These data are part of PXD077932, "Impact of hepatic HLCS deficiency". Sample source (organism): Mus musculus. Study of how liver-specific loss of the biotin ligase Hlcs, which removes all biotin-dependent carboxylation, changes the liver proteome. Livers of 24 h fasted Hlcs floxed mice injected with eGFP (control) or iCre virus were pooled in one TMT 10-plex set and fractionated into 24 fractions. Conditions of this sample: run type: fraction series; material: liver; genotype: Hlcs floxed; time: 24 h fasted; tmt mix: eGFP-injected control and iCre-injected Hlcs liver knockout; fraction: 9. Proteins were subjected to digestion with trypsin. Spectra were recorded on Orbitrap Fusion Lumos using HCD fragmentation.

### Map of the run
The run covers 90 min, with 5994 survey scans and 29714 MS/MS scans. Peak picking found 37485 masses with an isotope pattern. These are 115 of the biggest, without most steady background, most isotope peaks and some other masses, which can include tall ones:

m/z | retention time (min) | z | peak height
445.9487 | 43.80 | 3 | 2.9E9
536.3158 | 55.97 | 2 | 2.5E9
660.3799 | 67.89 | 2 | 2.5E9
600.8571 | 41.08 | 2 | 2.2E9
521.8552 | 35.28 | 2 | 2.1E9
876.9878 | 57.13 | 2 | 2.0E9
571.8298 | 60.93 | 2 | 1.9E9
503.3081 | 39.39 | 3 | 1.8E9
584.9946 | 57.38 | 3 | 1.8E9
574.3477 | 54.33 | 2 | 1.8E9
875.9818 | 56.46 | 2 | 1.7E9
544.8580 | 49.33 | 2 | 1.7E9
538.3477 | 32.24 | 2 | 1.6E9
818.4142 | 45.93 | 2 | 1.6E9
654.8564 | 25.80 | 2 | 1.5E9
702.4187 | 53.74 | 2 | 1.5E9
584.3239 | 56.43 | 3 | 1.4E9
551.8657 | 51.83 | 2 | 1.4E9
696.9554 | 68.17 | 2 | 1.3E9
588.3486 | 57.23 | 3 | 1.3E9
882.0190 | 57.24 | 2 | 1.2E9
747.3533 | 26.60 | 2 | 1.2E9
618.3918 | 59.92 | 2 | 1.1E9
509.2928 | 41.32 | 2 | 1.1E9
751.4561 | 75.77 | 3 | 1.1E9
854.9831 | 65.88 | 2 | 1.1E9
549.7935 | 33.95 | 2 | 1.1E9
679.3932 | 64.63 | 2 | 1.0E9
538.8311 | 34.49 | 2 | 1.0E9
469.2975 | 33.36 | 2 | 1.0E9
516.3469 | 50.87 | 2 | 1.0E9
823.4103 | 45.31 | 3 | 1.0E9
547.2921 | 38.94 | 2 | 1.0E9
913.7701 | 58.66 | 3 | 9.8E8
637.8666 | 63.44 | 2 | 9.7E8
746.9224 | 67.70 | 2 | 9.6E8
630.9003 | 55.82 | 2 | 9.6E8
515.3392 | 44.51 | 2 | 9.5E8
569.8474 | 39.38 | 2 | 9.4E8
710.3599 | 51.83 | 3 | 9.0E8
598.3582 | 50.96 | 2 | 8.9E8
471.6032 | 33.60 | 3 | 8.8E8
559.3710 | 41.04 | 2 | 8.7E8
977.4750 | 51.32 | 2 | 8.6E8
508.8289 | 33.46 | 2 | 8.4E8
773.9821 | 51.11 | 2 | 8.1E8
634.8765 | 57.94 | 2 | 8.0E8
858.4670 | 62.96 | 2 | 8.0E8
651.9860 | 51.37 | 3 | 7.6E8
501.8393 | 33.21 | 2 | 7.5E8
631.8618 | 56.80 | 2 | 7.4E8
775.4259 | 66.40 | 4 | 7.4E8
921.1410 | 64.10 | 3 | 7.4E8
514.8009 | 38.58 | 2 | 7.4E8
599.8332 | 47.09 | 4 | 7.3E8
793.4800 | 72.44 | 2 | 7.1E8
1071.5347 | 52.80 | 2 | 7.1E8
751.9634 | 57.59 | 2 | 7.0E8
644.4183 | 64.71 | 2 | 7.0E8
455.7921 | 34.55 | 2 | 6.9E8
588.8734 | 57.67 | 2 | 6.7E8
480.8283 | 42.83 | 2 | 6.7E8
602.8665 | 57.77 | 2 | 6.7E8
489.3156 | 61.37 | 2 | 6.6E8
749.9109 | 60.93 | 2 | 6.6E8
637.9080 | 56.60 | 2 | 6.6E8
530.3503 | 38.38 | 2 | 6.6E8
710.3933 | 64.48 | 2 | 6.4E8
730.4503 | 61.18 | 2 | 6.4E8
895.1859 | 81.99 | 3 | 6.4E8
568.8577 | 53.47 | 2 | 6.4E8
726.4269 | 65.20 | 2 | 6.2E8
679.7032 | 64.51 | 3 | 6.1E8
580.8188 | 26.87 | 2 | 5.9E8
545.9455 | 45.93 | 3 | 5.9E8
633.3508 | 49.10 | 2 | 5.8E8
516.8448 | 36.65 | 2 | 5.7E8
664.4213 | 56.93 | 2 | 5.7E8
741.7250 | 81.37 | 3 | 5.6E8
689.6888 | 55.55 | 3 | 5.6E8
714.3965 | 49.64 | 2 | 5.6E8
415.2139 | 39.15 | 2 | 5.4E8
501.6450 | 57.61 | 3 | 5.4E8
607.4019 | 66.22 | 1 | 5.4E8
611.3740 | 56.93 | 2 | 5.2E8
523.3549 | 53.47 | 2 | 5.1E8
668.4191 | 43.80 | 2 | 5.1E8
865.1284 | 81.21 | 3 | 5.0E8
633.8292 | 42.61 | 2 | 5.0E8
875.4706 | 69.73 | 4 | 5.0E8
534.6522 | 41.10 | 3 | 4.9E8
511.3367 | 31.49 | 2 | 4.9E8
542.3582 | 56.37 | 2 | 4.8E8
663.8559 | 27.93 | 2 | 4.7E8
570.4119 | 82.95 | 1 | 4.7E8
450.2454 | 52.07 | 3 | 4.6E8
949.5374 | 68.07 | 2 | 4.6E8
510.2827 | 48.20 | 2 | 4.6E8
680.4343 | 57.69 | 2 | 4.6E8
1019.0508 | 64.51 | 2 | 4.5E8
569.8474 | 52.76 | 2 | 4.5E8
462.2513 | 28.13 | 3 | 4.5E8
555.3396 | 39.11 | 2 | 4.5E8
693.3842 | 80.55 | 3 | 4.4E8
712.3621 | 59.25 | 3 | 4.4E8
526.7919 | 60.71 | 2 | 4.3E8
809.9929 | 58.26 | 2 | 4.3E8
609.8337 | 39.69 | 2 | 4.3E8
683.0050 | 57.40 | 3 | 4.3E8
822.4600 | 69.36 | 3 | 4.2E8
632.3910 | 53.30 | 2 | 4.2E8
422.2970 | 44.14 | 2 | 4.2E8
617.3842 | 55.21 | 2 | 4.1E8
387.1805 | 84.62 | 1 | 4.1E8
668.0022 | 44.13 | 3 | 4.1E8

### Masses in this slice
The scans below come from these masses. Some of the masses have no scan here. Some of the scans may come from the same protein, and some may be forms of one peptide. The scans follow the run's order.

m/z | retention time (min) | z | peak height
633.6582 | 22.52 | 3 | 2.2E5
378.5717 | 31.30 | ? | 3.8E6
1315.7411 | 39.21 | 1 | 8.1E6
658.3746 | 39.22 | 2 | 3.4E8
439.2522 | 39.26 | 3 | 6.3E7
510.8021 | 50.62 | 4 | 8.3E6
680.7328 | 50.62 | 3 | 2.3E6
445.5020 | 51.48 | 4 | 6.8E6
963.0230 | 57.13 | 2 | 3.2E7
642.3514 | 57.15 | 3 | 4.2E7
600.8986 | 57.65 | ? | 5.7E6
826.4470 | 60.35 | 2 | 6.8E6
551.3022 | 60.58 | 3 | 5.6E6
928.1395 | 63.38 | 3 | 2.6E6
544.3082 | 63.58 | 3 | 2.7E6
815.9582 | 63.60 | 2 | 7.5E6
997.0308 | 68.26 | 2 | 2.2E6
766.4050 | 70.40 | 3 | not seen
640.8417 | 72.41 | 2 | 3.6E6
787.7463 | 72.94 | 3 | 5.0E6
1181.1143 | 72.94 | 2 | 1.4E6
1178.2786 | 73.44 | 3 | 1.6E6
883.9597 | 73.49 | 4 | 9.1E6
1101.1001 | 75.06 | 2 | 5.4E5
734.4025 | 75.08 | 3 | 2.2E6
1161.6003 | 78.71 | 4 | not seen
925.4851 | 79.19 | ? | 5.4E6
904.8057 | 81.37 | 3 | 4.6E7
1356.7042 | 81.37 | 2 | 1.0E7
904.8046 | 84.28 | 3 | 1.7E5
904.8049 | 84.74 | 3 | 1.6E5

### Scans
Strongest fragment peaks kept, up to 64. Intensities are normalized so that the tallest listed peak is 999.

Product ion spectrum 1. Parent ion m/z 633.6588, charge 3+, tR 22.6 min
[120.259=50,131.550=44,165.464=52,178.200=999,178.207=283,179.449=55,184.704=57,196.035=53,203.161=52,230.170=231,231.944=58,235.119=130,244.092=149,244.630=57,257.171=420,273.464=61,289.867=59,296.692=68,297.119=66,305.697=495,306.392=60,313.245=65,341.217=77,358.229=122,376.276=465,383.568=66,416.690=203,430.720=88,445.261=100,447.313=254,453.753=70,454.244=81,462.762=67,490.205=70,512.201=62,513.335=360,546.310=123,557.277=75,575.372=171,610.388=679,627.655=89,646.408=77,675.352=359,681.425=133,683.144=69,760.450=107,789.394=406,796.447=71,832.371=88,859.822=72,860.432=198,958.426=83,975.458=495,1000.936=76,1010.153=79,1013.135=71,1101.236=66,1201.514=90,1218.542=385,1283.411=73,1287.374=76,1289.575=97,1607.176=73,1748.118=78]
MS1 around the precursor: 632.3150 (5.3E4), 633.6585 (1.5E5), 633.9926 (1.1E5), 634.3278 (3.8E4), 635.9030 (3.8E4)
Peak identities: 376.276 y1 +K[TMT6plex]; 513.335 y2 +H; 257.171 y2^2+; 610.388 y3 +P; 305.697 y3^2+; 681.425 y4 +A; 341.217 y4^2+; 796.447 y5 +D; 462.762 y6^2+ +Q; 358.229 b1 +[TMT6plex]-Q; 445.261 b2 +S; 546.310 b3 +T; 675.352 b4 +E; 789.394 b5 +N; 860.432 b6 +A; 975.458 b7 +D; 1218.542 b9 +QD; 1289.575 b10 +A; 453.753 y6-18^2+; 454.244 y6-17^2+; 958.426 b7-17; 1201.514 b9-17; 627.655 precursor-18^3+; 235.119 PH internal; 244.092 EN internal; 230.170 intact tag
Best match: [TMT6plex]-QSTENADQDAPHK[TMT6plex]
Chance of being right: 99%
Protein: Protein O-mannosyl-transferase TMTC3 (Tmtc3, Q8BRH0)

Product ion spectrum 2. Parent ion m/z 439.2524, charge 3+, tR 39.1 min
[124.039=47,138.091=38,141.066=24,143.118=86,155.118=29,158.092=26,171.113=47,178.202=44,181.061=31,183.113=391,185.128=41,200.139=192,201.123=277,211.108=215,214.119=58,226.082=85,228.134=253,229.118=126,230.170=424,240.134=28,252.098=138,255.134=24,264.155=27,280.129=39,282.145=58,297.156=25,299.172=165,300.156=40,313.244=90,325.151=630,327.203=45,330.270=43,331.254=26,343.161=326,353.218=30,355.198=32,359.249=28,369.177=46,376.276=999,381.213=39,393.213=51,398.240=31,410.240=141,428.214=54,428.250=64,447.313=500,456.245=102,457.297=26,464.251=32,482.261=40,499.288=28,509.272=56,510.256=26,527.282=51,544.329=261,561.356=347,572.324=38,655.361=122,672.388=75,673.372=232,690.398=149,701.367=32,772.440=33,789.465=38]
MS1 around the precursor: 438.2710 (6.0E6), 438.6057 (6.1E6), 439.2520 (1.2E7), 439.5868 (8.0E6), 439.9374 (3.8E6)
Peak identities: 376.276 y1 +K[TMT6plex]; 447.313 y2 +A; 561.356 y3 +N; 690.398 y4 +E; 789.465 y5 +V; 229.118 b2 +EV; 343.161 b3 +N; 456.245 b4 +L; 527.282 b5 +A; 359.249 y1-17; 672.388 y4-18; 673.372 y4-17; 772.440 y5-17; 211.108 b2-18; 325.151 b3-18; 509.272 b5-18; 510.256 b5-17; 201.123 a2; 428.250 a4; 499.288 a5; 143.118 AV-28 internal; 171.113 AV internal; 185.128 LA internal; 200.139 NL-28 internal; 214.119 VN internal; 228.134 NL internal; 282.145 AVE-18 internal; 299.172 NLA internal; 300.156 AVE internal; 327.203 VNL internal; 398.240 VNLA internal; 230.170 intact tag
Best match: EVNLAVENAK[TMT6plex]
Chance of being right: 99%
Protein: 4-trimethylaminobutyraldehyde dehydrogenase (Aldh9a1, Q9JLJ2)

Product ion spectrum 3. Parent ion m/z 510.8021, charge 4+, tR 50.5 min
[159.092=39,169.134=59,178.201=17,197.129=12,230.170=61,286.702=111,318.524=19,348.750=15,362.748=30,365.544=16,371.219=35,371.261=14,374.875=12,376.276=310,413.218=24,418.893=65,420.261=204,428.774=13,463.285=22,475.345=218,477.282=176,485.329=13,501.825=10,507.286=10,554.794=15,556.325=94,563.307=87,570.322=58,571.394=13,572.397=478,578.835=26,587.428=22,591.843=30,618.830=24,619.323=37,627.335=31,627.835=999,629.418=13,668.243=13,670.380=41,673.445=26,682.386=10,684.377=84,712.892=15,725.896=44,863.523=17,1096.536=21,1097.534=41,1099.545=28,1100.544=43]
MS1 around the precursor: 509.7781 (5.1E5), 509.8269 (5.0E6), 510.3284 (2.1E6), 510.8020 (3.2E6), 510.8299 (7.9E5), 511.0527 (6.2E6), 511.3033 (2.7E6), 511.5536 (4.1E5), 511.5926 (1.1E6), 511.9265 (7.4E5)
Peak identities: 376.276 y1 +K[TMT6plex]; 475.345 y2 +V; 572.397 y3 +P; 286.702 y3^2+; 673.445 y4 +T; 587.428 b1 +[TMT6plex]-K[TMT6plex]; 362.748 b2^2+ +H; 420.261 b3^2+ +D; 477.282 b4^2+ +N; 318.524 b4^3+; 570.322 b5^2+ +W; 627.835 b6^2+ +D; 418.893 b6^3+; 684.377 b7^2+ +L; 618.830 b6-18^2+; 619.323 b6-17^2+; 725.896 b8-18^2+; 169.134 PV-28 internal; 197.129 PV internal; 159.092 immonium W; 230.170 intact tag
Best match: [TMT6plex]-K[TMT6plex]HDNWDLTPVK[TMT6plex]
Chance of being right: 99%
Protein: Serum paraoxonase/lactonase 3 (Pon3, Q62087)

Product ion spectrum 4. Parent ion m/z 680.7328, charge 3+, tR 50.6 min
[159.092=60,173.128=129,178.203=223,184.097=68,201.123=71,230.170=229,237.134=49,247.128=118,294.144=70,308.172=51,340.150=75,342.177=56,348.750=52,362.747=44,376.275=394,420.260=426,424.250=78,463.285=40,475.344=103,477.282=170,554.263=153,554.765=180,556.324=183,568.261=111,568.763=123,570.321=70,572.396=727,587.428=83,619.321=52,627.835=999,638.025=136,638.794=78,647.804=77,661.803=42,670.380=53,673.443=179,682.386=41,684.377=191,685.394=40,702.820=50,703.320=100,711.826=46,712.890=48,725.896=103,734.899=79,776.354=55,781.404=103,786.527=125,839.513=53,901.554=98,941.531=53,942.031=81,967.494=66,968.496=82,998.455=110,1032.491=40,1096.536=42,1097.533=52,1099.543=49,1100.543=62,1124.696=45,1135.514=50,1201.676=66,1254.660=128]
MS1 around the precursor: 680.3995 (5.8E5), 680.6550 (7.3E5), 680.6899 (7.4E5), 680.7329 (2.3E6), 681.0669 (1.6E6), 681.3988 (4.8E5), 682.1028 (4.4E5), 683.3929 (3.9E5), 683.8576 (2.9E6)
The same neutral mass as scan 3, at another charge and at about the same time. The peaks in common include scan 3's b4^2+, b5^2+, b6^2+, b7^2+, y1, y2, y3 and y4.
Peak identities: 376.275 y1 +K[TMT6plex]; 475.344 y2 +V; 572.396 y3 +P; 673.443 y4 +T; 786.527 y5 +L; 901.554 y6 +D; 1201.676 y8 +NW; 587.428 b1 +[TMT6plex]-K[TMT6plex]; 362.747 b2^2+ +H; 839.513 b3 +D; 420.260 b3^2+; 477.282 b4^2+ +N; 570.321 b5^2+ +W; 1254.660 b6 +D; 627.835 b6^2+; 684.377 b7^2+ +L; 734.899 b8^2+ +T; 619.321 b6-17^2+; 725.896 b8-18^2+; 159.092 immonium W; 230.170 intact tag
Best match: [TMT6plex]-K[TMT6plex]HDNWDLTPVK[TMT6plex]
Chance of being right: 99%
Protein: Serum paraoxonase/lactonase 3 (Pon3, Q62087)

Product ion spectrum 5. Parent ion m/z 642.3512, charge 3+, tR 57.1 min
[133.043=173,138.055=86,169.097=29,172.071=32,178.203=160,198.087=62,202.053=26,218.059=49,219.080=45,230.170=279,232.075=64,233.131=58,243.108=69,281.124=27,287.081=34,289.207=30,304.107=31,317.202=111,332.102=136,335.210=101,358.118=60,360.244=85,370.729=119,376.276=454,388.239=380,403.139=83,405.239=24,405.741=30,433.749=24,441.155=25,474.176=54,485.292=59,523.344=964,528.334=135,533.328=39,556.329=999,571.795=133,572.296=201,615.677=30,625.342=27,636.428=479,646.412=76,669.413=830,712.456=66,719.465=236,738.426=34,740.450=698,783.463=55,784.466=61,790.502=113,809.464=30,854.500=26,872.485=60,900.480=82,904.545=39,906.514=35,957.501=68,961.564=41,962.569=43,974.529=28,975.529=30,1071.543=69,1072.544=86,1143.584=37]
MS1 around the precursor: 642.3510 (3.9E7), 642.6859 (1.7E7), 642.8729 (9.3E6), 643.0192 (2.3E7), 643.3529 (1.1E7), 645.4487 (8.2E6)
Peak identities: 376.276 y1 +K[TMT6plex]; 523.344 y2 +F; 636.428 y3 +I; 783.463 y4 +M[Oxidation]; 854.500 y5 +A; 317.202 b1 +[TMT6plex]-S; 388.239 b2 +A; 485.292 b3 +P; 556.329 b4 +A; 669.413 b5 +L; 740.450 b6 +A; 900.480 b7 +C[Carbamidomethyl]; 957.501 b8 +G; 1071.543 b9 +N; 719.465 y4-64; 790.502 y5-64; 904.545 y6-64; 961.564 y7-64; 289.207 a1; 360.244 a2; 528.334 a4; 712.456 a6; 872.485 a7; 169.097 AP internal; 172.071 GN internal; 218.059 C[Carbamidomethyl]G internal; 219.080 AM[Oxidation] internal; 232.075 AC[Carbamidomethyl] internal; 243.108 GNA internal; 332.102 C[Carbamidomethyl]GN internal; 403.139 AC[Carbamidomethyl]GN internal; 133.043 immonium C(cam); 230.170 intact tag; 962.569 y7-64 isotope; 1072.544 b9 isotope
Best match: [TMT6plex]-SAPALAC[Carbamidomethyl]GNAM[Oxidation]IFK[TMT6plex]
Chance of being right: 99%
Protein: 4-trimethylaminobutyraldehyde dehydrogenase (Aldh9a1, Q9JLJ2)

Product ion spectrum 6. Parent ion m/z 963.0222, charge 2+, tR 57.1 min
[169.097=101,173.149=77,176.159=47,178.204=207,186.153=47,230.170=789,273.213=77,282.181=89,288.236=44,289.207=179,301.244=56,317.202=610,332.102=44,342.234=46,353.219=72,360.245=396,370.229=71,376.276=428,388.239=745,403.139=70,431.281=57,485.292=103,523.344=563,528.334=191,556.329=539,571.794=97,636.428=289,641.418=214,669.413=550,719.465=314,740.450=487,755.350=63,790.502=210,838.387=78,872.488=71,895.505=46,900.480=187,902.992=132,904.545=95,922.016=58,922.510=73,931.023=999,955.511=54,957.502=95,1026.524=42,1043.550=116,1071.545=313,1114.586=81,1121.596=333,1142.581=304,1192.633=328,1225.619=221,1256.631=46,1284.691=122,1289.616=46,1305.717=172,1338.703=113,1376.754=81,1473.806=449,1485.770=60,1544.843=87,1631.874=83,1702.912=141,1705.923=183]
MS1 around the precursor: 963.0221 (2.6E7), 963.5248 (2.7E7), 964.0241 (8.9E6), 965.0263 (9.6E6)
Same neutral mass as scan 5, at another charge and at about the same time. Recurring here: that scan's b5, b6, b7, b8, b9, y1, y2 and y3.
Peak identities: 376.276 y1 +K[TMT6plex]; 523.344 y2 +F; 636.428 y3 +I; 1256.631 y9; 317.202 b1 +[TMT6plex]-S; 388.239 b2 +A; 485.292 b3 +P; 556.329 b4 +A; 669.413 b5 +L; 740.450 b6 +A; 900.480 b7 +C[Carbamidomethyl]; 957.502 b8 +G; 1071.545 b9 +N; 1142.581 b10 +A; 1289.616 b11 +M[Oxidation]; 719.465 y4-64; 790.502 y5-64; 904.545 y6-64; 1121.596 y8-64; 1192.633 y9-64; 1305.717 y10-64; 1376.754 y11-64; 1473.806 y12-64; 1544.843 y13-64; 370.229 b2-18; 1225.619 b11-64; 1338.703 b12-64; 1485.770 b13-64; 289.207 a1; 360.245 a2; 528.334 a4; 641.418 a5; 872.488 a7; 1043.550 a9; 1114.586 a10; 931.023 precursor-64^2+; 169.097 AP internal; 282.181 PAL internal; 332.102 C[Carbamidomethyl]GN internal; 353.219 APAL internal; 403.139 AC[Carbamidomethyl]GN internal; 230.170 intact tag
Best match: [TMT6plex]-SAPALAC[Carbamidomethyl]GNAM[Oxidation]IFK[TMT6plex]
Chance of being right: 99%
Protein: 4-trimethylaminobutyraldehyde dehydrogenase (Aldh9a1, Q9JLJ2)

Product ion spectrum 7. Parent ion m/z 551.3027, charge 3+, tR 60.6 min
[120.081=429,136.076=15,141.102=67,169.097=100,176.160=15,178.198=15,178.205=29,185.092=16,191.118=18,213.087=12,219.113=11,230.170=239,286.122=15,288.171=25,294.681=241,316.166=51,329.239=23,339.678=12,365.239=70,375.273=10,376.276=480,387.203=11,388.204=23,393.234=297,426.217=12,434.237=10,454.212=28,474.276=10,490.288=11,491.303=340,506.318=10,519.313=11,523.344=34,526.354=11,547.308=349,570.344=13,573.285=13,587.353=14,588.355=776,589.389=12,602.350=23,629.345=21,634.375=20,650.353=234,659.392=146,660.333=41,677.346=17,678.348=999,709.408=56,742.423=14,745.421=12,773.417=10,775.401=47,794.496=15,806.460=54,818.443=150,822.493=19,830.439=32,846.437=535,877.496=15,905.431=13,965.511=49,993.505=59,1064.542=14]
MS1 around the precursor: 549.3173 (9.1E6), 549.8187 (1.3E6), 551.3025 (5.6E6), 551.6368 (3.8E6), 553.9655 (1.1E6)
Peak identities: 376.276 y1 +K[TMT6plex]; 491.303 y2 +D; 588.355 y3 +P; 294.681 y3^2+; 659.392 y4 +A; 806.460 y5 +F; 877.496 y6 +A; 393.234 b1 +[TMT6plex]-Y; 490.288 b2 +P; 547.308 b3 +G; 678.348 b4 +M; 775.401 b5 +P; 846.437 b6 +A; 993.505 b7 +F; 1064.542 b8 +A; 474.276 y2-17; 570.344 y3-18; 660.333 b4-18; 365.239 a1; 519.313 a3; 650.353 a4; 818.443 a6; 965.511 a7; 141.102 PA-28 internal; 169.097 PA internal; 185.092 PD-28 internal; 191.118 AF-28 internal; 213.087 PD internal; 219.113 AF internal; 286.122 PGM internal; 316.166 PAF internal; 387.203 PAFA internal; 454.212 PGMPA internal; 120.081 immonium F; 136.076 immonium Y; 230.170 intact tag
Best match: [TMT6plex]-YPGMPAFAPDK[TMT6plex]
Chance of being right: 99%
Protein: Serum paraoxonase/lactonase 3 (Pon3, Q62087)

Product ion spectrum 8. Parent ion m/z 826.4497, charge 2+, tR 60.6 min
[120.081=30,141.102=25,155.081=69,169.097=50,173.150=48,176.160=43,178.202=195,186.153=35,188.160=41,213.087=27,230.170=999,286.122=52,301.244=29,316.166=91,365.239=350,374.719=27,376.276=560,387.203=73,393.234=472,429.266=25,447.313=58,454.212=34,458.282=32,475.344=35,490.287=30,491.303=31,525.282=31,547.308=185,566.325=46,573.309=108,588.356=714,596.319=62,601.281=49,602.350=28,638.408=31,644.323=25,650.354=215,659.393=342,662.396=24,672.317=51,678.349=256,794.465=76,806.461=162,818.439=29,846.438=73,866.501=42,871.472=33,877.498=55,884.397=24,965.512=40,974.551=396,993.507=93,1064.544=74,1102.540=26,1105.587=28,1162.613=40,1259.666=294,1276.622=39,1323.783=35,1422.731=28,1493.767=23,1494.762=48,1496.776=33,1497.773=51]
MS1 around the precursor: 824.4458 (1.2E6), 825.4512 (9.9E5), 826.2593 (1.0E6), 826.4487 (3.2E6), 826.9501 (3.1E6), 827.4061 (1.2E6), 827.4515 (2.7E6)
The same neutral mass as scan 7, in a different charge state and at about the same time. Recurring here: that scan's b7, b8, y1, y2, y3, y4, y5 and y6.
Peak identities: 376.276 y1 +K[TMT6plex]; 491.303 y2 +D; 588.356 y3 +P; 659.393 y4 +A; 806.461 y5 +F; 877.498 y6 +A; 974.551 y7 +P; 1105.587 y8 +M; 1162.613 y9 +G; 1259.666 y10 +P; 393.234 b1 +[TMT6plex]-Y; 490.287 b2 +P; 547.308 b3 +G; 678.349 b4 +M; 846.438 b6 +PA; 993.507 b7 +F; 1064.544 b8 +A; 1276.622 b10 +PD; 365.239 a1; 650.354 a4; 818.439 a6; 965.512 a7; 141.102 PA-28 internal; 155.081 PG internal; 169.097 PA internal; 213.087 PD internal; 286.122 PGM internal; 316.166 PAF internal; 387.203 PAFA internal; 454.212 PGMPA internal; 601.281 PGMPAF internal; 120.081 immonium F; 230.170 intact tag
Best match: [TMT6plex]-YPGMPAFAPDK[TMT6plex]
Chance of being right: 99%
Protein: Serum paraoxonase/lactonase 3 (Pon3, Q62087)

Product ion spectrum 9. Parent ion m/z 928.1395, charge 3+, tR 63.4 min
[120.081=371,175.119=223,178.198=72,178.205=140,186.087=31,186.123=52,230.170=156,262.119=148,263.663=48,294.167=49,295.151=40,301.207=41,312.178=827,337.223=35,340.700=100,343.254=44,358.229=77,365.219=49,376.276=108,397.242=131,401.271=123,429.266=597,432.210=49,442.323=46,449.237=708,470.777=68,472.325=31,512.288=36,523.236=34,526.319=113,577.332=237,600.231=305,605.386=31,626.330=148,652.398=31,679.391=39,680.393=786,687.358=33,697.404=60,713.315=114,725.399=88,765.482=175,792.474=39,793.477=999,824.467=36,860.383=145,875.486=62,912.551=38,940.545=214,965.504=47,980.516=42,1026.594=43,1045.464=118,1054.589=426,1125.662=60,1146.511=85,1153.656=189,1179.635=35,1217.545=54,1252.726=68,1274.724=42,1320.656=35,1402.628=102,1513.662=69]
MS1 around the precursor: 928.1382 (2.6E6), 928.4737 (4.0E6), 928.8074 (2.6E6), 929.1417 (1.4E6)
Peak identities: 175.119 y1 +R; 312.178 y2 +H; 449.237 y3 +H; 600.231 y4 +C[Trioxidation]; 713.315 y5 +L; 860.383 y6 +F; 1045.464 y8 +GQ; 523.236 y8^2+; 1146.511 y9 +T; 1217.545 y10 +A; 1402.628 y13 +GGA; 301.207 b1 +[TMT6plex]-A; 358.229 b2 +G; 429.266 b3 +A; 526.319 b4 +P; 680.393 b6 +PG; 793.477 b7 +L; 940.545 b8 +F; 1054.589 b9 +N; 1153.656 b10 +V; 1252.726 b11 +V; 294.167 y2-18; 295.151 y2-17; 432.210 y3-17; 1513.662 y14-17; 401.271 a3; 652.398 a6; 765.482 a7; 912.551 a8; 1026.594 a9; 1125.662 a10; 186.087 QG internal; 262.119 FN internal; 365.219 PPGL internal; 512.288 PPGLF internal; 626.330 PPGLFN internal; 120.081 immonium F; 230.170 intact tag
Best match: [TMT6plex]-AGAPPGLFNVVQGGAATGQFLC[Trioxidation]HHR
Chance of being right: 90%
Protein: 4-trimethylaminobutyraldehyde dehydrogenase (Aldh9a1, Q9JLJ2)

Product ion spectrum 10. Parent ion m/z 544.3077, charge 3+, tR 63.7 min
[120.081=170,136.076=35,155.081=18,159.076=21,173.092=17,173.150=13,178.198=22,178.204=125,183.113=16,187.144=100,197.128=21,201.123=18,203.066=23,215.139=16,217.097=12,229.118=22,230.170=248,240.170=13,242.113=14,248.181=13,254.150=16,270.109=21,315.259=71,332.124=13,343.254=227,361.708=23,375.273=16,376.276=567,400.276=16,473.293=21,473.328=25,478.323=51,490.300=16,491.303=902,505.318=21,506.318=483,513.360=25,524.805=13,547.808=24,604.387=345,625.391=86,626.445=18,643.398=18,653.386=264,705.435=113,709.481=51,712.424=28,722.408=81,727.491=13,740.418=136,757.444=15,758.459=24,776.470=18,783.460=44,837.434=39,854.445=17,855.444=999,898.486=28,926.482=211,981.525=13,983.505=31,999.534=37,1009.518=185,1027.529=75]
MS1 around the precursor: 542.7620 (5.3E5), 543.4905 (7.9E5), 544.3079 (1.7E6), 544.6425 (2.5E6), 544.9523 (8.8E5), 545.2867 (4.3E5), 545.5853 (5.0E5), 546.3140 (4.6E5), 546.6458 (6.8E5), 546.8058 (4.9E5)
Peak identities: 376.276 y1 +K[TMT6plex]; 491.303 y2 +D; 604.387 y3 +L; 705.435 y4 +T; 776.470 y5 +A; 343.254 b1 +[TMT6plex]-L; 506.318 b2 +Y; 653.386 b3 +F; 740.418 b4 +S; 855.444 b5 +D; 926.482 b6 +A; 1027.529 b7 +T; 473.293 y2-18; 758.459 y5-18; 722.408 b4-18; 837.434 b5-18; 1009.518 b7-18; 315.259 a1; 478.323 a2; 625.391 a3; 712.424 a4; 898.486 a6; 999.534 a7; 155.081 AT-18 internal; 173.092 AT internal; 187.144 TL-28 internal; 197.128 TL-18 internal; 201.123 LD-28 internal; 203.066 SD internal; 215.139 TL internal; 229.118 LD internal; 120.081 immonium F; 136.076 immonium Y; 230.170 intact tag
Best match: [TMT6plex]-LYFSDATLDK[TMT6plex]
Chance of being right: 99%
Protein: Prolow-density lipoprotein receptor-related protein 1 (Lrp1, Q91ZX7)

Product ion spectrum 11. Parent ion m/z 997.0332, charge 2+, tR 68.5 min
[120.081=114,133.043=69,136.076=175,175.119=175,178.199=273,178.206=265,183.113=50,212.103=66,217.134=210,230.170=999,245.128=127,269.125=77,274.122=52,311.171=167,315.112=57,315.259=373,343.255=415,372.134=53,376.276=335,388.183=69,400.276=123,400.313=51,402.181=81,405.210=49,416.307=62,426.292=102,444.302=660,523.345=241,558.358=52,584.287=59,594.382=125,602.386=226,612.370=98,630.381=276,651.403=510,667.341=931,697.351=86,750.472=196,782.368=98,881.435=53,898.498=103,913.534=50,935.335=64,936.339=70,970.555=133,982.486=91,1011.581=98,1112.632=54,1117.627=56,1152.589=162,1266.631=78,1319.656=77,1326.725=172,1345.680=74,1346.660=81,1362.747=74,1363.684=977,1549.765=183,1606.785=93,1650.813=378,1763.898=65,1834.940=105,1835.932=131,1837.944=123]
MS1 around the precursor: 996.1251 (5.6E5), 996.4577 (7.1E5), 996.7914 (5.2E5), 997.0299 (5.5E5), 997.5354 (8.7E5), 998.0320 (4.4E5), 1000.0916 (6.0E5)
Peak identities: 175.119 y1 +R; 405.210 y3 +TE; 667.341 y5 +YV; 782.368 y6 +D; 881.435 y7 +V; 982.486 y8 +T; 1152.589 y10 +GL; 1266.631 y11 +N; 1363.684 y12 +P; 1549.765 y13 +W; 1650.813 y14 +T; 343.255 b1 +[TMT6plex]-I; 444.302 b2 +T; 630.381 b3 +W; 898.498 b6 +PNG; 1011.581 b7 +L; 1112.632 b8 +T; 1326.725 b10 +VD; 388.183 y3-17; 1345.680 y12-18; 1346.660 y12-17; 426.292 b2-18; 612.370 b3-18; 315.259 a1; 416.307 a2; 602.386 a3; 212.103 PN internal; 269.125 PNG internal; 136.076 immonium Y; 230.170 intact tag
Best match: [TMT6plex]-ITWPNGLTVDYVTER
Chance of being right: 99%
Protein: Prolow-density lipoprotein receptor-related protein 1 (Lrp1, Q91ZX7)

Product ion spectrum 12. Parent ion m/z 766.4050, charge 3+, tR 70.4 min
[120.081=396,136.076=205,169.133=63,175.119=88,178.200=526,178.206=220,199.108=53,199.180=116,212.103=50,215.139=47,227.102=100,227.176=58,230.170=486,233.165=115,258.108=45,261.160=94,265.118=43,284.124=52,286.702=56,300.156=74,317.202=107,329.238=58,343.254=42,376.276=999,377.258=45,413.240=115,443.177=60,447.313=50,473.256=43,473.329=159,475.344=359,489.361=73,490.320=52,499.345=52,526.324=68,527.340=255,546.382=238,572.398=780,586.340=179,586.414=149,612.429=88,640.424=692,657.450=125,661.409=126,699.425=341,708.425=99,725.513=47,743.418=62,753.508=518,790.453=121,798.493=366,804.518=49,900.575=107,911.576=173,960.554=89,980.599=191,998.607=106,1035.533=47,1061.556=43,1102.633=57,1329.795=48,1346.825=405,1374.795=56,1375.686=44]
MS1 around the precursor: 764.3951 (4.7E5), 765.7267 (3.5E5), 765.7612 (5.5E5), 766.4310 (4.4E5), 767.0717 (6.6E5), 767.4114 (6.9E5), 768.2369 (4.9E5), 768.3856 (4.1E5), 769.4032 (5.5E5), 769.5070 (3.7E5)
Peak identities: 376.276 y1 +K[TMT6plex]; 475.344 y2 +V; 546.382 y3 +A; 661.409 y4 +N[Deamidated]; 790.453 y5 +E; 1035.533 y7 +NM; 317.202 b1 +[TMT6plex]-S; 527.340 b3 +PL; 640.424 b4 +I; 753.508 b5 +I; 900.575 b6 +F; 1102.633 b8 +SD; 499.345 a3; 612.429 a4; 725.513 a5; 120.081 immonium F; 230.170 intact tag
Best match: [TMT6plex]-SPLIIFSDC[Carbamidomethyl]NMEN[Deamidated]AVK[TMT6plex]
Chance of being right: 99%
Protein: 4-trimethylaminobutyraldehyde dehydrogenase (Aldh9a1, Q9JLJ2)

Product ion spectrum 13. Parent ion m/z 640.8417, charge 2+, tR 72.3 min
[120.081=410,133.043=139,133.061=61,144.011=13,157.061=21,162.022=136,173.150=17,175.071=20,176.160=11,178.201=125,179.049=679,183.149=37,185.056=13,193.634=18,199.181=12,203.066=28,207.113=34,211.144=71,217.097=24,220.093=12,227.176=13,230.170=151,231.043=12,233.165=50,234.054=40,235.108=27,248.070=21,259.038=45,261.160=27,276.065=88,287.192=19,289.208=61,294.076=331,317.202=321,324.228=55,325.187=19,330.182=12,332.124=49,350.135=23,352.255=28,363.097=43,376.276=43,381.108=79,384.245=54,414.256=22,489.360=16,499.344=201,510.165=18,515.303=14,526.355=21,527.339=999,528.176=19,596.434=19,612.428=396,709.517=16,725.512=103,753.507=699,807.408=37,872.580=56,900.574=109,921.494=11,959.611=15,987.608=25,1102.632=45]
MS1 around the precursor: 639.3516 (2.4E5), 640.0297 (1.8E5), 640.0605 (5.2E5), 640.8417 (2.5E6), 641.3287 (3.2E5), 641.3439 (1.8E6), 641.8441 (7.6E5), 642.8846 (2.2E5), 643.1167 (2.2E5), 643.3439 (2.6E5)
Relative to scan 12, the neutral mass is about 1016.52 Da lighter. Recurring here: scan 12's b1, b3, b5, b6 and b8.
Peak identities: 179.049 y1 +C[Carbamidomethyl]; 294.076 y2 +D; 381.108 y3 +S; 528.176 y4 +F; 317.202 b1 +[TMT6plex]-S; 414.256 b2 +P; 527.339 b3 +L; 753.507 b5 +II; 900.574 b6 +F; 987.608 b7 +S; 1102.632 b8 +D; 276.065 y2-18; 363.097 y3-18; 510.165 y4-18; 289.208 a1; 499.344 a3; 725.512 a5; 872.580 a6; 959.611 a7; 175.071 SD-28 internal; 183.149 PL-28 internal; 185.056 SD-18 internal; 199.181 LI-28 internal; 203.066 SD internal; 207.113 FS-28 internal; 211.144 PL internal; 217.097 FS-18 internal; 227.176 LI internal; 233.165 IF-28 internal; 235.108 FS internal; 261.160 IF internal; 324.228 PLI internal; 332.124 FSD-18 internal; 350.135 FSD internal; 120.081 immonium F; 133.043 immonium C(cam); 230.170 intact tag
Best match: [TMT6plex]-SPLIIFSDC[Carbamidomethyl]
Chance of being right: 99%
Protein: 4-trimethylaminobutyraldehyde dehydrogenase (Aldh9a1, Q9JLJ2) (or a close relative)

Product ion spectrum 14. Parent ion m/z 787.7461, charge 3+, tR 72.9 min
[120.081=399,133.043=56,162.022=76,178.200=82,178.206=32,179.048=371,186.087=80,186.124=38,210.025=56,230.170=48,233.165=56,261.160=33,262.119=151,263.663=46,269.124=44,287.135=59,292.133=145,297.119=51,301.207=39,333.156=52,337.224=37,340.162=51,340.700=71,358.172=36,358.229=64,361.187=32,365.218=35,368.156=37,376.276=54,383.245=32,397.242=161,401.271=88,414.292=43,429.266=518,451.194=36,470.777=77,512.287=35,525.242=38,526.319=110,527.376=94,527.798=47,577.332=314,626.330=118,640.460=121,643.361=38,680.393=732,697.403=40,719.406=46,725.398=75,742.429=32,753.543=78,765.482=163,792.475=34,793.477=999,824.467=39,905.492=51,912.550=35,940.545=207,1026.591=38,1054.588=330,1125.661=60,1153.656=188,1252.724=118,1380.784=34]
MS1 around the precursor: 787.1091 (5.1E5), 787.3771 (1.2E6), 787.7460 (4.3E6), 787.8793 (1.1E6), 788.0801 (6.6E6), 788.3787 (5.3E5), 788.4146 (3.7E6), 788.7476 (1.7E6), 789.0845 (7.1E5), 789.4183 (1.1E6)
Relative to scan 9, the neutral mass is about 421.18 Da lighter. Shared peaks include scan 9's b3, b4, b6, b7, b8, b9, b10 and b11. Shifted by that mass: scan 9's y4 to 179.048 (y1 here), y5 to 292.133 (y2 here).
Peak identities: 179.048 y1 +C[Carbamidomethyl]; 292.133 y2 +L; 301.207 b1 +[TMT6plex]-A; 358.229 b2 +G; 429.266 b3 +A; 526.319 b4 +P; 680.393 b6 +PG; 793.477 b7 +L; 940.545 b8 +F; 1054.588 b9 +N; 1153.656 b10 +V; 1252.724 b11 +V; 1380.784 b12 +Q; 401.271 a3; 765.482 a7; 912.550 a8; 1026.591 a9; 1125.661 a10; 186.087 QG internal; 233.165 LF-28 internal; 261.160 LF internal; 262.119 FN internal; 269.124 TGQ-18 internal; 287.135 TGQ internal; 333.156 GQF internal; 358.172 ATGQ internal; 361.187 FNV internal; 365.218 PPGL internal; 512.287 PPGLF internal; 626.330 PPGLFN internal; 120.081 immonium F; 133.043 immonium C(cam); 230.170 intact tag
Best match: [TMT6plex]-AGAPPGLFNVVQGGAATGQFLC[Carbamidomethyl]
Chance of being right: 99%
Protein: 4-trimethylaminobutyraldehyde dehydrogenase (Aldh9a1, Q9JLJ2)

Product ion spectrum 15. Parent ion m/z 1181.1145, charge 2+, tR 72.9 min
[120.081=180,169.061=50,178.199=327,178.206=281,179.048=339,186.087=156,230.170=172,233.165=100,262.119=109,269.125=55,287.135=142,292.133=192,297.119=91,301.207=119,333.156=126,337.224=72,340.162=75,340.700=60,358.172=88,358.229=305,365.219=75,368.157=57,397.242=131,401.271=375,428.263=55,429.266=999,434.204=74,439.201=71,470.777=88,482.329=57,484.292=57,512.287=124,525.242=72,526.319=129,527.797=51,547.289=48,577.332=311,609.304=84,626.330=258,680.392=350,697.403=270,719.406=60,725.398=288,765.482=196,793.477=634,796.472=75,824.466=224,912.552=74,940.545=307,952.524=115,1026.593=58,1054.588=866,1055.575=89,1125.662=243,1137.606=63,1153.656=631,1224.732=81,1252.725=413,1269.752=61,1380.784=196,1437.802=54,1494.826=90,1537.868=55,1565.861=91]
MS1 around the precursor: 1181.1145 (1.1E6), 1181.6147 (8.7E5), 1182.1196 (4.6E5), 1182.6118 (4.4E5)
Same neutral mass as scan 14, in a different charge state and at about the same time. Recurring here: that scan's b7, b8, b9, b10, b11, b12, y1 and y2.
Peak identities: 179.048 y1 +C[Carbamidomethyl]; 292.133 y2 +L; 439.201 y3 +F; 301.207 b1 +[TMT6plex]-A; 358.229 b2 +G; 429.266 b3 +A; 526.319 b4 +P; 680.392 b6 +PG; 793.477 b7 +L; 940.545 b8 +F; 1054.588 b9 +N; 1153.656 b10 +V; 1252.725 b11 +V; 1380.784 b12 +Q; 1437.802 b13 +G; 1494.826 b14 +G; 1565.861 b15 +A; 401.271 a3; 765.482 a7; 912.552 a8; 1026.593 a9; 1125.662 a10; 1224.732 a11; 1537.868 a15; 186.087 QG internal; 262.119 FN internal; 269.125 TGQ-18 internal; 287.135 TGQ internal; 333.156 GQF internal; 358.172 ATGQ internal; 365.219 PPGL internal; 434.204 TGQF internal; 512.287 PPGLF internal; 626.330 PPGLFN internal; 120.081 immonium F; 230.170 intact tag
Best match: [TMT6plex]-AGAPPGLFNVVQGGAATGQFLC[Carbamidomethyl]
Chance of being right: 99%
Protein: 4-trimethylaminobutyraldehyde dehydrogenase (Aldh9a1, Q9JLJ2)

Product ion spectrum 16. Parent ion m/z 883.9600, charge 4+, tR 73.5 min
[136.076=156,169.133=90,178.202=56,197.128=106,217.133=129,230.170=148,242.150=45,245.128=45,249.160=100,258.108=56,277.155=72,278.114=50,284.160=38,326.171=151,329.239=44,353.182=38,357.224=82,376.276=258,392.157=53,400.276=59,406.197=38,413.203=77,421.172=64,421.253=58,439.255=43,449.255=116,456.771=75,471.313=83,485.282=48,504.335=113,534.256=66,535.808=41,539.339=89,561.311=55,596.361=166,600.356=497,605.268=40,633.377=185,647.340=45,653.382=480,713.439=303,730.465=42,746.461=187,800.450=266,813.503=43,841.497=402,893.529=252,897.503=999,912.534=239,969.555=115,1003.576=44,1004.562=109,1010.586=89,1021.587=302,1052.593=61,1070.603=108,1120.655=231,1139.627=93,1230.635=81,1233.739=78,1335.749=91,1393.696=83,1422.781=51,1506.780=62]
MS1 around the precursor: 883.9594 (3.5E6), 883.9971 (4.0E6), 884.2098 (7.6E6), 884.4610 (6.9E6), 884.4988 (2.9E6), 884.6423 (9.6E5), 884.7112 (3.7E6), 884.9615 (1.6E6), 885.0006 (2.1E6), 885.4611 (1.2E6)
Peak identities: 376.276 y1 +K[TMT6plex]; 539.339 y2 +Y; 596.361 y3 +G; 653.382 y4 +G; 800.450 y5 +F; 897.503 y6 +P; 449.255 y6^2+; 1010.586 y7 +L; 1139.627 y8 +E; 1335.749 y10 +PV; 1422.781 y11 +S; 329.239 b1 +[TMT6plex]-V; 400.276 b2 +A; 471.313 b3 +A; 600.356 b4 +E; 713.439 b5 +L; 841.497 b6 +Q; 912.534 b7 +A; 969.555 b8 +G; 1070.603 b9 +T; 1230.635 b10 +C[Carbamidomethyl]; 1393.696 b11 +Y; 1506.780 b12 +I; 561.311 y8-18^2+; 1052.593 b9-18; 813.503 a6; 169.133 PV-28 internal; 197.128 PV internal; 217.133 PF-28 internal; 242.150 LQ internal; 245.128 PF internal; 249.160 YI-28 internal; 277.155 YI internal; 278.114 NY internal; 284.160 VSP internal; 326.171 PVE internal; 392.157 NNY internal; 413.203 SPVE internal; 439.255 PVEL internal; 136.076 immonium Y; 230.170 intact tag
Best match: [TMT6plex]-VAAELQAGTC[Carbamidomethyl]YINNYNVSPVELPFGGYK[TMT6plex]
Chance of being right: 99%
Protein: 4-trimethylaminobutyraldehyde dehydrogenase (Aldh9a1, Q9JLJ2)

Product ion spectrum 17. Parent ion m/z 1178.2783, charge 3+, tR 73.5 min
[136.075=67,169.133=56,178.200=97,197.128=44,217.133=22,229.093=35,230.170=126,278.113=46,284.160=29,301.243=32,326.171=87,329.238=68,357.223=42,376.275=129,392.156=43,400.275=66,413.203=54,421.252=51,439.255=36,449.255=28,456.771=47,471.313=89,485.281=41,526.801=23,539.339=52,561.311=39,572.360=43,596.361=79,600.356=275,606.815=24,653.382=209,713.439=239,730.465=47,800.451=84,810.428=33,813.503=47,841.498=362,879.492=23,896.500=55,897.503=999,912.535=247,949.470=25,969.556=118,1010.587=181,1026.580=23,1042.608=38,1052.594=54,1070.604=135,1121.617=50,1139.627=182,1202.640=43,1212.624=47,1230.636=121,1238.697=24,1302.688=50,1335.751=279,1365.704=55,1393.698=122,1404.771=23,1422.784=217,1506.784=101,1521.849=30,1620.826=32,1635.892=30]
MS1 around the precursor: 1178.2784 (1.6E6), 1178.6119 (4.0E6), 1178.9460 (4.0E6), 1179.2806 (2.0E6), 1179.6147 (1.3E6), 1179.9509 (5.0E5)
The same neutral mass as scan 16, at another charge and at about the same time. Recurring here: that scan's y4, y5, y6, y6^2+, y7, y8, y10 and y11.
Peak identities: 376.275 y1 +K[TMT6plex]; 539.339 y2 +Y; 596.361 y3 +G; 653.382 y4 +G; 800.451 y5 +F; 897.503 y6 +P; 449.255 y6^2+; 1010.587 y7 +L; 1139.627 y8 +E; 1238.697 y9 +V; 1335.751 y10 +P; 1422.784 y11 +S; 1521.849 y12 +V; 1635.892 y13 +N; 329.238 b1 +[TMT6plex]-V; 400.275 b2 +A; 471.313 b3 +A; 600.356 b4 +E; 713.439 b5 +L; 841.498 b6 +Q; 912.535 b7 +A; 969.556 b8 +G; 1070.604 b9 +T; 1230.636 b10 +C[Carbamidomethyl]; 1393.698 b11 +Y; 1506.784 b12 +I; 1620.826 b13 +N; 1121.617 y8-18; 561.311 y8-18^2+; 1404.771 y11-18; 1052.594 b9-18; 1212.624 b10-18; 301.243 a1; 572.360 a4; 813.503 a6; 1042.608 a9; 1202.640 a10; 1365.704 a11; 169.133 PV-28 internal; 197.128 PV internal; 229.093 NN internal; 278.113 NY internal; 284.160 VSP internal; 326.171 PVE internal; 392.156 NNY internal; 413.203 SPVE internal; 439.255 PVEL internal; 136.075 immonium Y; 230.170 intact tag
Best match: [TMT6plex]-VAAELQAGTC[Carbamidomethyl]YINNYNVSPVELPFGGYK[TMT6plex]
Chance of being right: 99%
Protein: 4-trimethylaminobutyraldehyde dehydrogenase (Aldh9a1, Q9JLJ2)

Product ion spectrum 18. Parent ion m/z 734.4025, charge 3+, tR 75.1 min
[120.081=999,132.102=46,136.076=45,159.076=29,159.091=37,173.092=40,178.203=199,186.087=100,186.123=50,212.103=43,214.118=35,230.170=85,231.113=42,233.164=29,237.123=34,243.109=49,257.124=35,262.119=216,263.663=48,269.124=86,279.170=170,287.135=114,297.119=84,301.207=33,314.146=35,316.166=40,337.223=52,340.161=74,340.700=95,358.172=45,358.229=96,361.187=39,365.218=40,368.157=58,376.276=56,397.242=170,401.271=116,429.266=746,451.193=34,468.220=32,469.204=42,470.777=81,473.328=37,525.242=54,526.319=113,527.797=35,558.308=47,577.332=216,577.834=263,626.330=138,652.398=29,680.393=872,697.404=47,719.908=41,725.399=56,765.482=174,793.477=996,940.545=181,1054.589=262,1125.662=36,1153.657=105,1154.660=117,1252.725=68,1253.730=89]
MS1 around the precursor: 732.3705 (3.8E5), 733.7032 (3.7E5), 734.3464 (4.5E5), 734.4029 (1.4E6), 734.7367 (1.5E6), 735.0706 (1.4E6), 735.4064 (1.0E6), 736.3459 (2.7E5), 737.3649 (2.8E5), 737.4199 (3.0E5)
Relative to scan 15, this peptide measures about 160.03 Da lighter. Recurring here: that scan's b3, b4, b6, b7, b8, b9, b10 and b11. Shifted by that mass: that scan's y2 to 132.102 (y1 here), y3 to 279.170 (y2 here).
Peak identities: 132.102 y1 +L; 279.170 y2 +F; 301.207 b1 +[TMT6plex]-A; 358.229 b2 +G; 429.266 b3 +A; 526.319 b4 +P; 680.393 b6 +PG; 793.477 b7 +L; 940.545 b8 +F; 1054.589 b9 +N; 1153.657 b10 +V; 1252.725 b11 +V; 401.271 a3; 652.398 a6; 765.482 a7; 1125.662 a10; 159.076 TG internal; 173.092 AT internal; 186.087 QG internal; 186.123 NV-28 internal; 214.118 NV internal; 243.109 QGG internal; 257.124 GGAA internal; 262.119 FN internal; 269.124 TGQ-18 internal; 287.135 TGQ internal; 314.146 QGGA internal; 358.172 ATGQ internal; 361.187 FNV internal; 365.218 PPGL internal; 626.330 PPGLFN internal; 120.081 immonium F; 230.170 intact tag; 1154.660 b10 isotope; 1253.730 b11 isotope
Best match: [TMT6plex]-AGAPPGLFNVVQGGAATGQFL
Chance of being right: 99%
Protein: 4-trimethylaminobutyraldehyde dehydrogenase (Aldh9a1, Q9JLJ2)

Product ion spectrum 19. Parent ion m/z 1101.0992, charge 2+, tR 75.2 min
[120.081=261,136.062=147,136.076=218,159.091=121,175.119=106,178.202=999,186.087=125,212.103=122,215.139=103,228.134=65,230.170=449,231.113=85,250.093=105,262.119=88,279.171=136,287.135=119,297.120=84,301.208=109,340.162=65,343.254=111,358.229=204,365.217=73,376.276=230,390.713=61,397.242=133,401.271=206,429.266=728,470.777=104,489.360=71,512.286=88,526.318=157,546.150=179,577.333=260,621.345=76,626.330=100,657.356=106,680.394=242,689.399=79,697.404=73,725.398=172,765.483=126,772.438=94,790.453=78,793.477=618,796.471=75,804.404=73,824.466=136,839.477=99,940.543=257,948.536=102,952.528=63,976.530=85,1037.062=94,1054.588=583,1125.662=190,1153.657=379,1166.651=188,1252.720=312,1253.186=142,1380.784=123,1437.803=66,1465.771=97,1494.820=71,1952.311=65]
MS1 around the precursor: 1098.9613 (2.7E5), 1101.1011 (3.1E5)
The same neutral mass as scan 18, at another charge and at about the same time. Shared peaks include that scan's b4, b6, b7, b8, b9, b10, b11 and y2.
Peak identities: 279.171 y2 +FL; 301.208 b1 +[TMT6plex]-A; 358.229 b2 +G; 429.266 b3 +A; 526.318 b4 +P; 680.394 b6 +PG; 793.477 b7 +L; 940.543 b8 +F; 1054.588 b9 +N; 1153.657 b10 +V; 1252.720 b11 +V; 1380.784 b12 +Q; 1437.803 b13 +G; 1494.820 b14 +G; 401.271 a3; 765.483 a7; 1125.662 a10; 186.087 QG internal; 228.134 VQ internal; 262.119 FN internal; 287.135 TGQ internal; 365.217 PPGL internal; 512.286 PPGLF internal; 626.330 PPGLFN internal; 120.081 immonium F; 230.170 intact tag
Best match: [TMT6plex]-AGAPPGLFNVVQGGAATGQFL
Chance of being right: 99%
Protein: 4-trimethylaminobutyraldehyde dehydrogenase (Aldh9a1, Q9JLJ2)

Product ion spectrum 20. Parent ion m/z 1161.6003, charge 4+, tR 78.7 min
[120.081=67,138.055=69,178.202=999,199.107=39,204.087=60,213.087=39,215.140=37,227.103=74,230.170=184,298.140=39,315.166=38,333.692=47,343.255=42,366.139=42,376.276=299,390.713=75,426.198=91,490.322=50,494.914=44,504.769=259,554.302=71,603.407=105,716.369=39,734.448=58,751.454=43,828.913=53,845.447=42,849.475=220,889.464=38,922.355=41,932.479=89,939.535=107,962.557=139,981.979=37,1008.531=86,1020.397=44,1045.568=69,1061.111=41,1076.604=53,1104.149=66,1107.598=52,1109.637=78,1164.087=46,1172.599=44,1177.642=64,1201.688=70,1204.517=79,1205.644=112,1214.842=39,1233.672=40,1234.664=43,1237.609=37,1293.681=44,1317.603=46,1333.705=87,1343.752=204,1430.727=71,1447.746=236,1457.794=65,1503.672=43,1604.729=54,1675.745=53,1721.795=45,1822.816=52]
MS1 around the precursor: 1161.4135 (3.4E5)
Peak identities: 376.276 y1 +K[TMT6plex]; 751.454 y4 +FID; 939.535 y6 +ST; 1109.637 y8 +GI; 1343.752 y10 +PH; 1457.794 y11 +N; 1172.599 y20^2+; 343.255 b1 +[TMT6plex]-I; 490.322 b2 +F; 603.407 b3 +L; 734.448 b4 +M; 849.475 b5 +D; 962.557 b6 +L; 1076.604 b7 +N; 1205.644 b8 +E; 1333.705 b9 +Q; 1447.746 b10 +N; 1164.087 y20-17^2+; 1430.727 b10-17; 1177.642 a8; 298.140 PEA internal; 315.166 SLN internal; 426.198 PEAQ internal; 120.081 immonium F; 230.170 intact tag
Best match: [TMT6plex]-IFLMDLNEQNPEAQALEISGGLDQESLNPHGISTFIDK[TMT6plex] at M+1
Chance of being right: 90%
Protein: Serum paraoxonase/lactonase 3 (Pon3, Q62087)

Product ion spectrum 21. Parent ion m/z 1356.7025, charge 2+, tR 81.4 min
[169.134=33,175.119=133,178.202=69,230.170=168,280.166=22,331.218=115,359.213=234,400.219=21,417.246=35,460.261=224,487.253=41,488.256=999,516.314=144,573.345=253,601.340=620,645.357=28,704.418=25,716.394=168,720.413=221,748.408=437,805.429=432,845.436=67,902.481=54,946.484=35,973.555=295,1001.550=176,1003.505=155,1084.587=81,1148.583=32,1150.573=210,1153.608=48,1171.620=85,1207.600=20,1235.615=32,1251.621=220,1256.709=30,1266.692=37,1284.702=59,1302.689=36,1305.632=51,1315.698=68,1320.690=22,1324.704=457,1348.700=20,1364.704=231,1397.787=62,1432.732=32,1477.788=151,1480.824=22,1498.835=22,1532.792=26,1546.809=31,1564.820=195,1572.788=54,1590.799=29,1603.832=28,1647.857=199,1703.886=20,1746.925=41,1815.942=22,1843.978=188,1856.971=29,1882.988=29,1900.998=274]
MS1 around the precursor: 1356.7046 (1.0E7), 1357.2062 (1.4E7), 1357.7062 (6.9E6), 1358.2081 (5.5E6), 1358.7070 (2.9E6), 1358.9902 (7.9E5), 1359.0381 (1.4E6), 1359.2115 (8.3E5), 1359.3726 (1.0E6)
Peak identities: 175.119 y1 +R; 417.246 y3 +LE; 516.314 y4 +V; 645.357 y5 +E; 716.394 y6 +A; 845.436 y7 +E; 946.484 y8 +T; 1003.505 y9 +G; 1150.573 y10 +F; 1251.621 y11 +T; 1364.704 y12 +L; 1477.788 y13 +I; 1564.820 y14 +S; 359.213 b1 +[TMT6plex]-E; 488.256 b2 +E; 601.340 b3 +I; 748.408 b4 +F; 805.429 b5 +G; 902.481 b6 +P; 1001.550 b7 +V; 1148.583 b8 +M[Oxidation]; 1235.615 b9 +S; 1348.700 b10 +I; 400.219 y3-17; 1546.809 y14-18; 1647.857 y15-64; 1746.925 y16-64; 1843.978 y17-64; 1900.998 y18-64; 1084.587 b8-64; 1171.620 b9-64; 1284.702 b10-64; 1397.787 b11-64; 1498.835 b12-64; 331.218 a1; 460.261 a2; 573.345 a3; 720.413 a4; 973.555 a7; 1324.704 precursor-64^2+; 230.170 intact tag
Best match: [TMT6plex]-EEIFGPVM[Oxidation]SILTFGTEAEVLER
Chance of being right: 99%
Protein: 4-trimethylaminobutyraldehyde dehydrogenase (Aldh9a1, Q9JLJ2)

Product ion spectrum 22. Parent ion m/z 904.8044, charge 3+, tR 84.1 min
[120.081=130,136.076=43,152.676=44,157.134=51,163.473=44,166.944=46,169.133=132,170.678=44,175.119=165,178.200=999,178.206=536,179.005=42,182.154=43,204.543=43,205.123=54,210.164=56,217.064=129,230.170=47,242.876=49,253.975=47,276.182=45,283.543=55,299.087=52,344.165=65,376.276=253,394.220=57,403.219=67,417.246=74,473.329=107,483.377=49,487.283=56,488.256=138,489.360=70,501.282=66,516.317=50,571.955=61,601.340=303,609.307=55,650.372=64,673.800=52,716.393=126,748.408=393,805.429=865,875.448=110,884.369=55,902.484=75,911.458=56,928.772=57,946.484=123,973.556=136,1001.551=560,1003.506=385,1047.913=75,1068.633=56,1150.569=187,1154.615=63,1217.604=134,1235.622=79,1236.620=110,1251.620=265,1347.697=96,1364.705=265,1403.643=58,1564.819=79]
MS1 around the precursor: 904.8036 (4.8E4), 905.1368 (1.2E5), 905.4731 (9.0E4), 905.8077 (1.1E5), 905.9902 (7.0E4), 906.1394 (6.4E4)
The same neutral mass as scan 21, at another charge, but 3 min later. Recurring here: that scan's y4, y6, y8, y9, y10, y11, y12 and y14.
Peak identities: 175.119 y1 +R; 417.246 y3 +LE; 516.317 y4 +V; 716.393 y6 +AE; 946.484 y8 +TE; 1003.506 y9 +G; 1150.569 y10 +F; 1251.620 y11 +T; 1364.705 y12 +L; 1564.819 y14 +SI; 488.256 b2 +[TMT6plex]-EE; 601.340 b3 +I; 748.408 b4 +F; 805.429 b5 +G; 902.484 b6 +P; 1001.551 b7 +V; 1235.622 b9 +M[Oxidation]S; 1217.604 b9-18; 973.556 a7; 344.165 PVM[Oxidation] internal; 120.081 immonium F; 230.170 intact tag; 1236.620 b9 isotope
Best match: [TMT6plex]-EEIFGPVM[Oxidation]SILTFGTEAEVLER
Chance of being right: 99%
Protein: 4-trimethylaminobutyraldehyde dehydrogenase (Aldh9a1, Q9JLJ2)

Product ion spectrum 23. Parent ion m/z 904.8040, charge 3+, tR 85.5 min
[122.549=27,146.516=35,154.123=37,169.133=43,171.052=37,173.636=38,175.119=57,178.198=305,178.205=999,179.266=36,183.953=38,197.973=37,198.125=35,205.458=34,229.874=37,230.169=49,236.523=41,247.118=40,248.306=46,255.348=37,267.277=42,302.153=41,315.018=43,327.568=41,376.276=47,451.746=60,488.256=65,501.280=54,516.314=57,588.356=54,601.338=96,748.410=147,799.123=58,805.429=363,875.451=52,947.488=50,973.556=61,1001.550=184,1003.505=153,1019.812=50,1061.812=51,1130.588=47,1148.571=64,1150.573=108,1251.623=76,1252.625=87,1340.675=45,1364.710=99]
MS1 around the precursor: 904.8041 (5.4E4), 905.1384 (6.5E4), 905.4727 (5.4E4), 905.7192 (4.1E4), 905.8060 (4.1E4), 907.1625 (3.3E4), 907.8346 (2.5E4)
The same neutral mass as scan 21, at another charge, but 4 min later. Recurring here: that scan's b5, b7, y1, y4, y9, y10, y11 and y12.
Peak identities: 175.119 y1 +R; 516.314 y4 +VLE; 1003.505 y9; 1150.573 y10 +F; 1251.623 y11 +T; 1364.710 y12 +L; 488.256 b2 +[TMT6plex]-EE; 601.338 b3 +I; 748.410 b4 +F; 805.429 b5 +G; 1001.550 b7 +PV; 973.556 a7; 230.169 intact tag; 1252.625 y11 isotope
Best match: [TMT6plex]-EEIFGPVM[Oxidation]SILTFGTEAEVLER
Chance of being right: 99%
Protein: 4-trimethylaminobutyraldehyde dehydrogenase (Aldh9a1, Q9JLJ2)

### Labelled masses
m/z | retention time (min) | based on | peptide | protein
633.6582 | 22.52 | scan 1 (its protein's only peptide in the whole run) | [TMT6plex]-QSTENADQDAPHK[TMT6plex] | Tmtc3 (rests on one peptide)
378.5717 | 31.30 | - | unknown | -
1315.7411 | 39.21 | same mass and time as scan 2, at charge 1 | EVNLAVENAK[TMT6plex] | Aldh9a1
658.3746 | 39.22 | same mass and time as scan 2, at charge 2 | EVNLAVENAK[TMT6plex] | Aldh9a1
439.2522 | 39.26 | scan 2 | EVNLAVENAK[TMT6plex] | Aldh9a1
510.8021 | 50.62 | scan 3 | [TMT6plex]-K[TMT6plex]HDNWDLTPVK[TMT6plex] | Pon3
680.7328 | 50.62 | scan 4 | [TMT6plex]-K[TMT6plex]HDNWDLTPVK[TMT6plex] | Pon3
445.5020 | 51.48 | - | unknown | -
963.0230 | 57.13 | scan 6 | [TMT6plex]-SAPALAC[Carbamidomethyl]GNAM[Oxidation]IFK[TMT6plex] | Aldh9a1
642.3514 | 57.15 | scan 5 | [TMT6plex]-SAPALAC[Carbamidomethyl]GNAM[Oxidation]IFK[TMT6plex] | Aldh9a1
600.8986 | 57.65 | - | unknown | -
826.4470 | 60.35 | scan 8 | [TMT6plex]-YPGMPAFAPDK[TMT6plex] | Pon3
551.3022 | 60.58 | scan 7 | [TMT6plex]-YPGMPAFAPDK[TMT6plex] | Pon3
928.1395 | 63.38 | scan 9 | [TMT6plex]-AGAPPGLFNVVQGGAATGQFLC[Trioxidation]HHR | Aldh9a1
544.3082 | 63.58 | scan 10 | [TMT6plex]-LYFSDATLDK[TMT6plex] | Lrp1
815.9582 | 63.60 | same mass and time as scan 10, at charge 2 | [TMT6plex]-LYFSDATLDK[TMT6plex] | Lrp1
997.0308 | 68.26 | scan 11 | [TMT6plex]-ITWPNGLTVDYVTER | Lrp1
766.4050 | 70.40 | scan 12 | [TMT6plex]-SPLIIFSDC[Carbamidomethyl]NMEN[Deamidated]AVK[TMT6plex] | Aldh9a1
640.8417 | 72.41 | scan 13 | [TMT6plex]-SPLIIFSDC[Carbamidomethyl] | Aldh9a1 (or a close relative)
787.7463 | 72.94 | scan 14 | [TMT6plex]-AGAPPGLFNVVQGGAATGQFLC[Carbamidomethyl] | Aldh9a1
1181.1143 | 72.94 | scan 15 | [TMT6plex]-AGAPPGLFNVVQGGAATGQFLC[Carbamidomethyl] | Aldh9a1
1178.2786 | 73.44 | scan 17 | [TMT6plex]-VAAELQAGTC[Carbamidomethyl]YINNYNVSPVELPFGGYK[TMT6plex] | Aldh9a1
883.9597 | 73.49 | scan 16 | [TMT6plex]-VAAELQAGTC[Carbamidomethyl]YINNYNVSPVELPFGGYK[TMT6plex] | Aldh9a1
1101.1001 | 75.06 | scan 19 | [TMT6plex]-AGAPPGLFNVVQGGAATGQFL | Aldh9a1
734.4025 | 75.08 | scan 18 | [TMT6plex]-AGAPPGLFNVVQGGAATGQFL | Aldh9a1
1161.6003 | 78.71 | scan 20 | [TMT6plex]-IFLMDLNEQNPEAQALEISGGLDQESLNPHGISTFIDK[TMT6plex] at M+1 | Pon3
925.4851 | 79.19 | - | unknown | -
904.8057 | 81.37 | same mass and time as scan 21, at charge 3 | [TMT6plex]-EEIFGPVM[Oxidation]SILTFGTEAEVLER | Aldh9a1
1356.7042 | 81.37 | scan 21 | [TMT6plex]-EEIFGPVM[Oxidation]SILTFGTEAEVLER | Aldh9a1
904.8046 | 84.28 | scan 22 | [TMT6plex]-EEIFGPVM[Oxidation]SILTFGTEAEVLER | Aldh9a1
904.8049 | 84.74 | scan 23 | [TMT6plex]-EEIFGPVM[Oxidation]SILTFGTEAEVLER | Aldh9a1

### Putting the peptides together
- Scans 2, 5, 6, 9, 12, 13, 14, 15, 16, 17, 18, 19, 21, 22 and 23: 9 peptides of 4-trimethylaminobutyraldehyde dehydrogenase (Aldh9a1, Q9JLJ2). These scans cover residues 50-59, 167-180, 199-223, 259-274, 390-411 and 434-461 of its 494 residues. 1 of the peptides could also come from a close relative.
- Scans 3, 4, 7, 8 and 20: 3 peptides of Serum paraoxonase/lactonase 3 (Pon3, Q62087). These scans cover residues 71-81, 85-122 and 249-259 of its 354 residues.
- Scans 10 and 11: 2 peptides of Prolow-density lipoprotein receptor-related protein 1 (Lrp1, Q91ZX7). These scans cover residues 2392-2401 and 3189-3203 of its 4545 residues.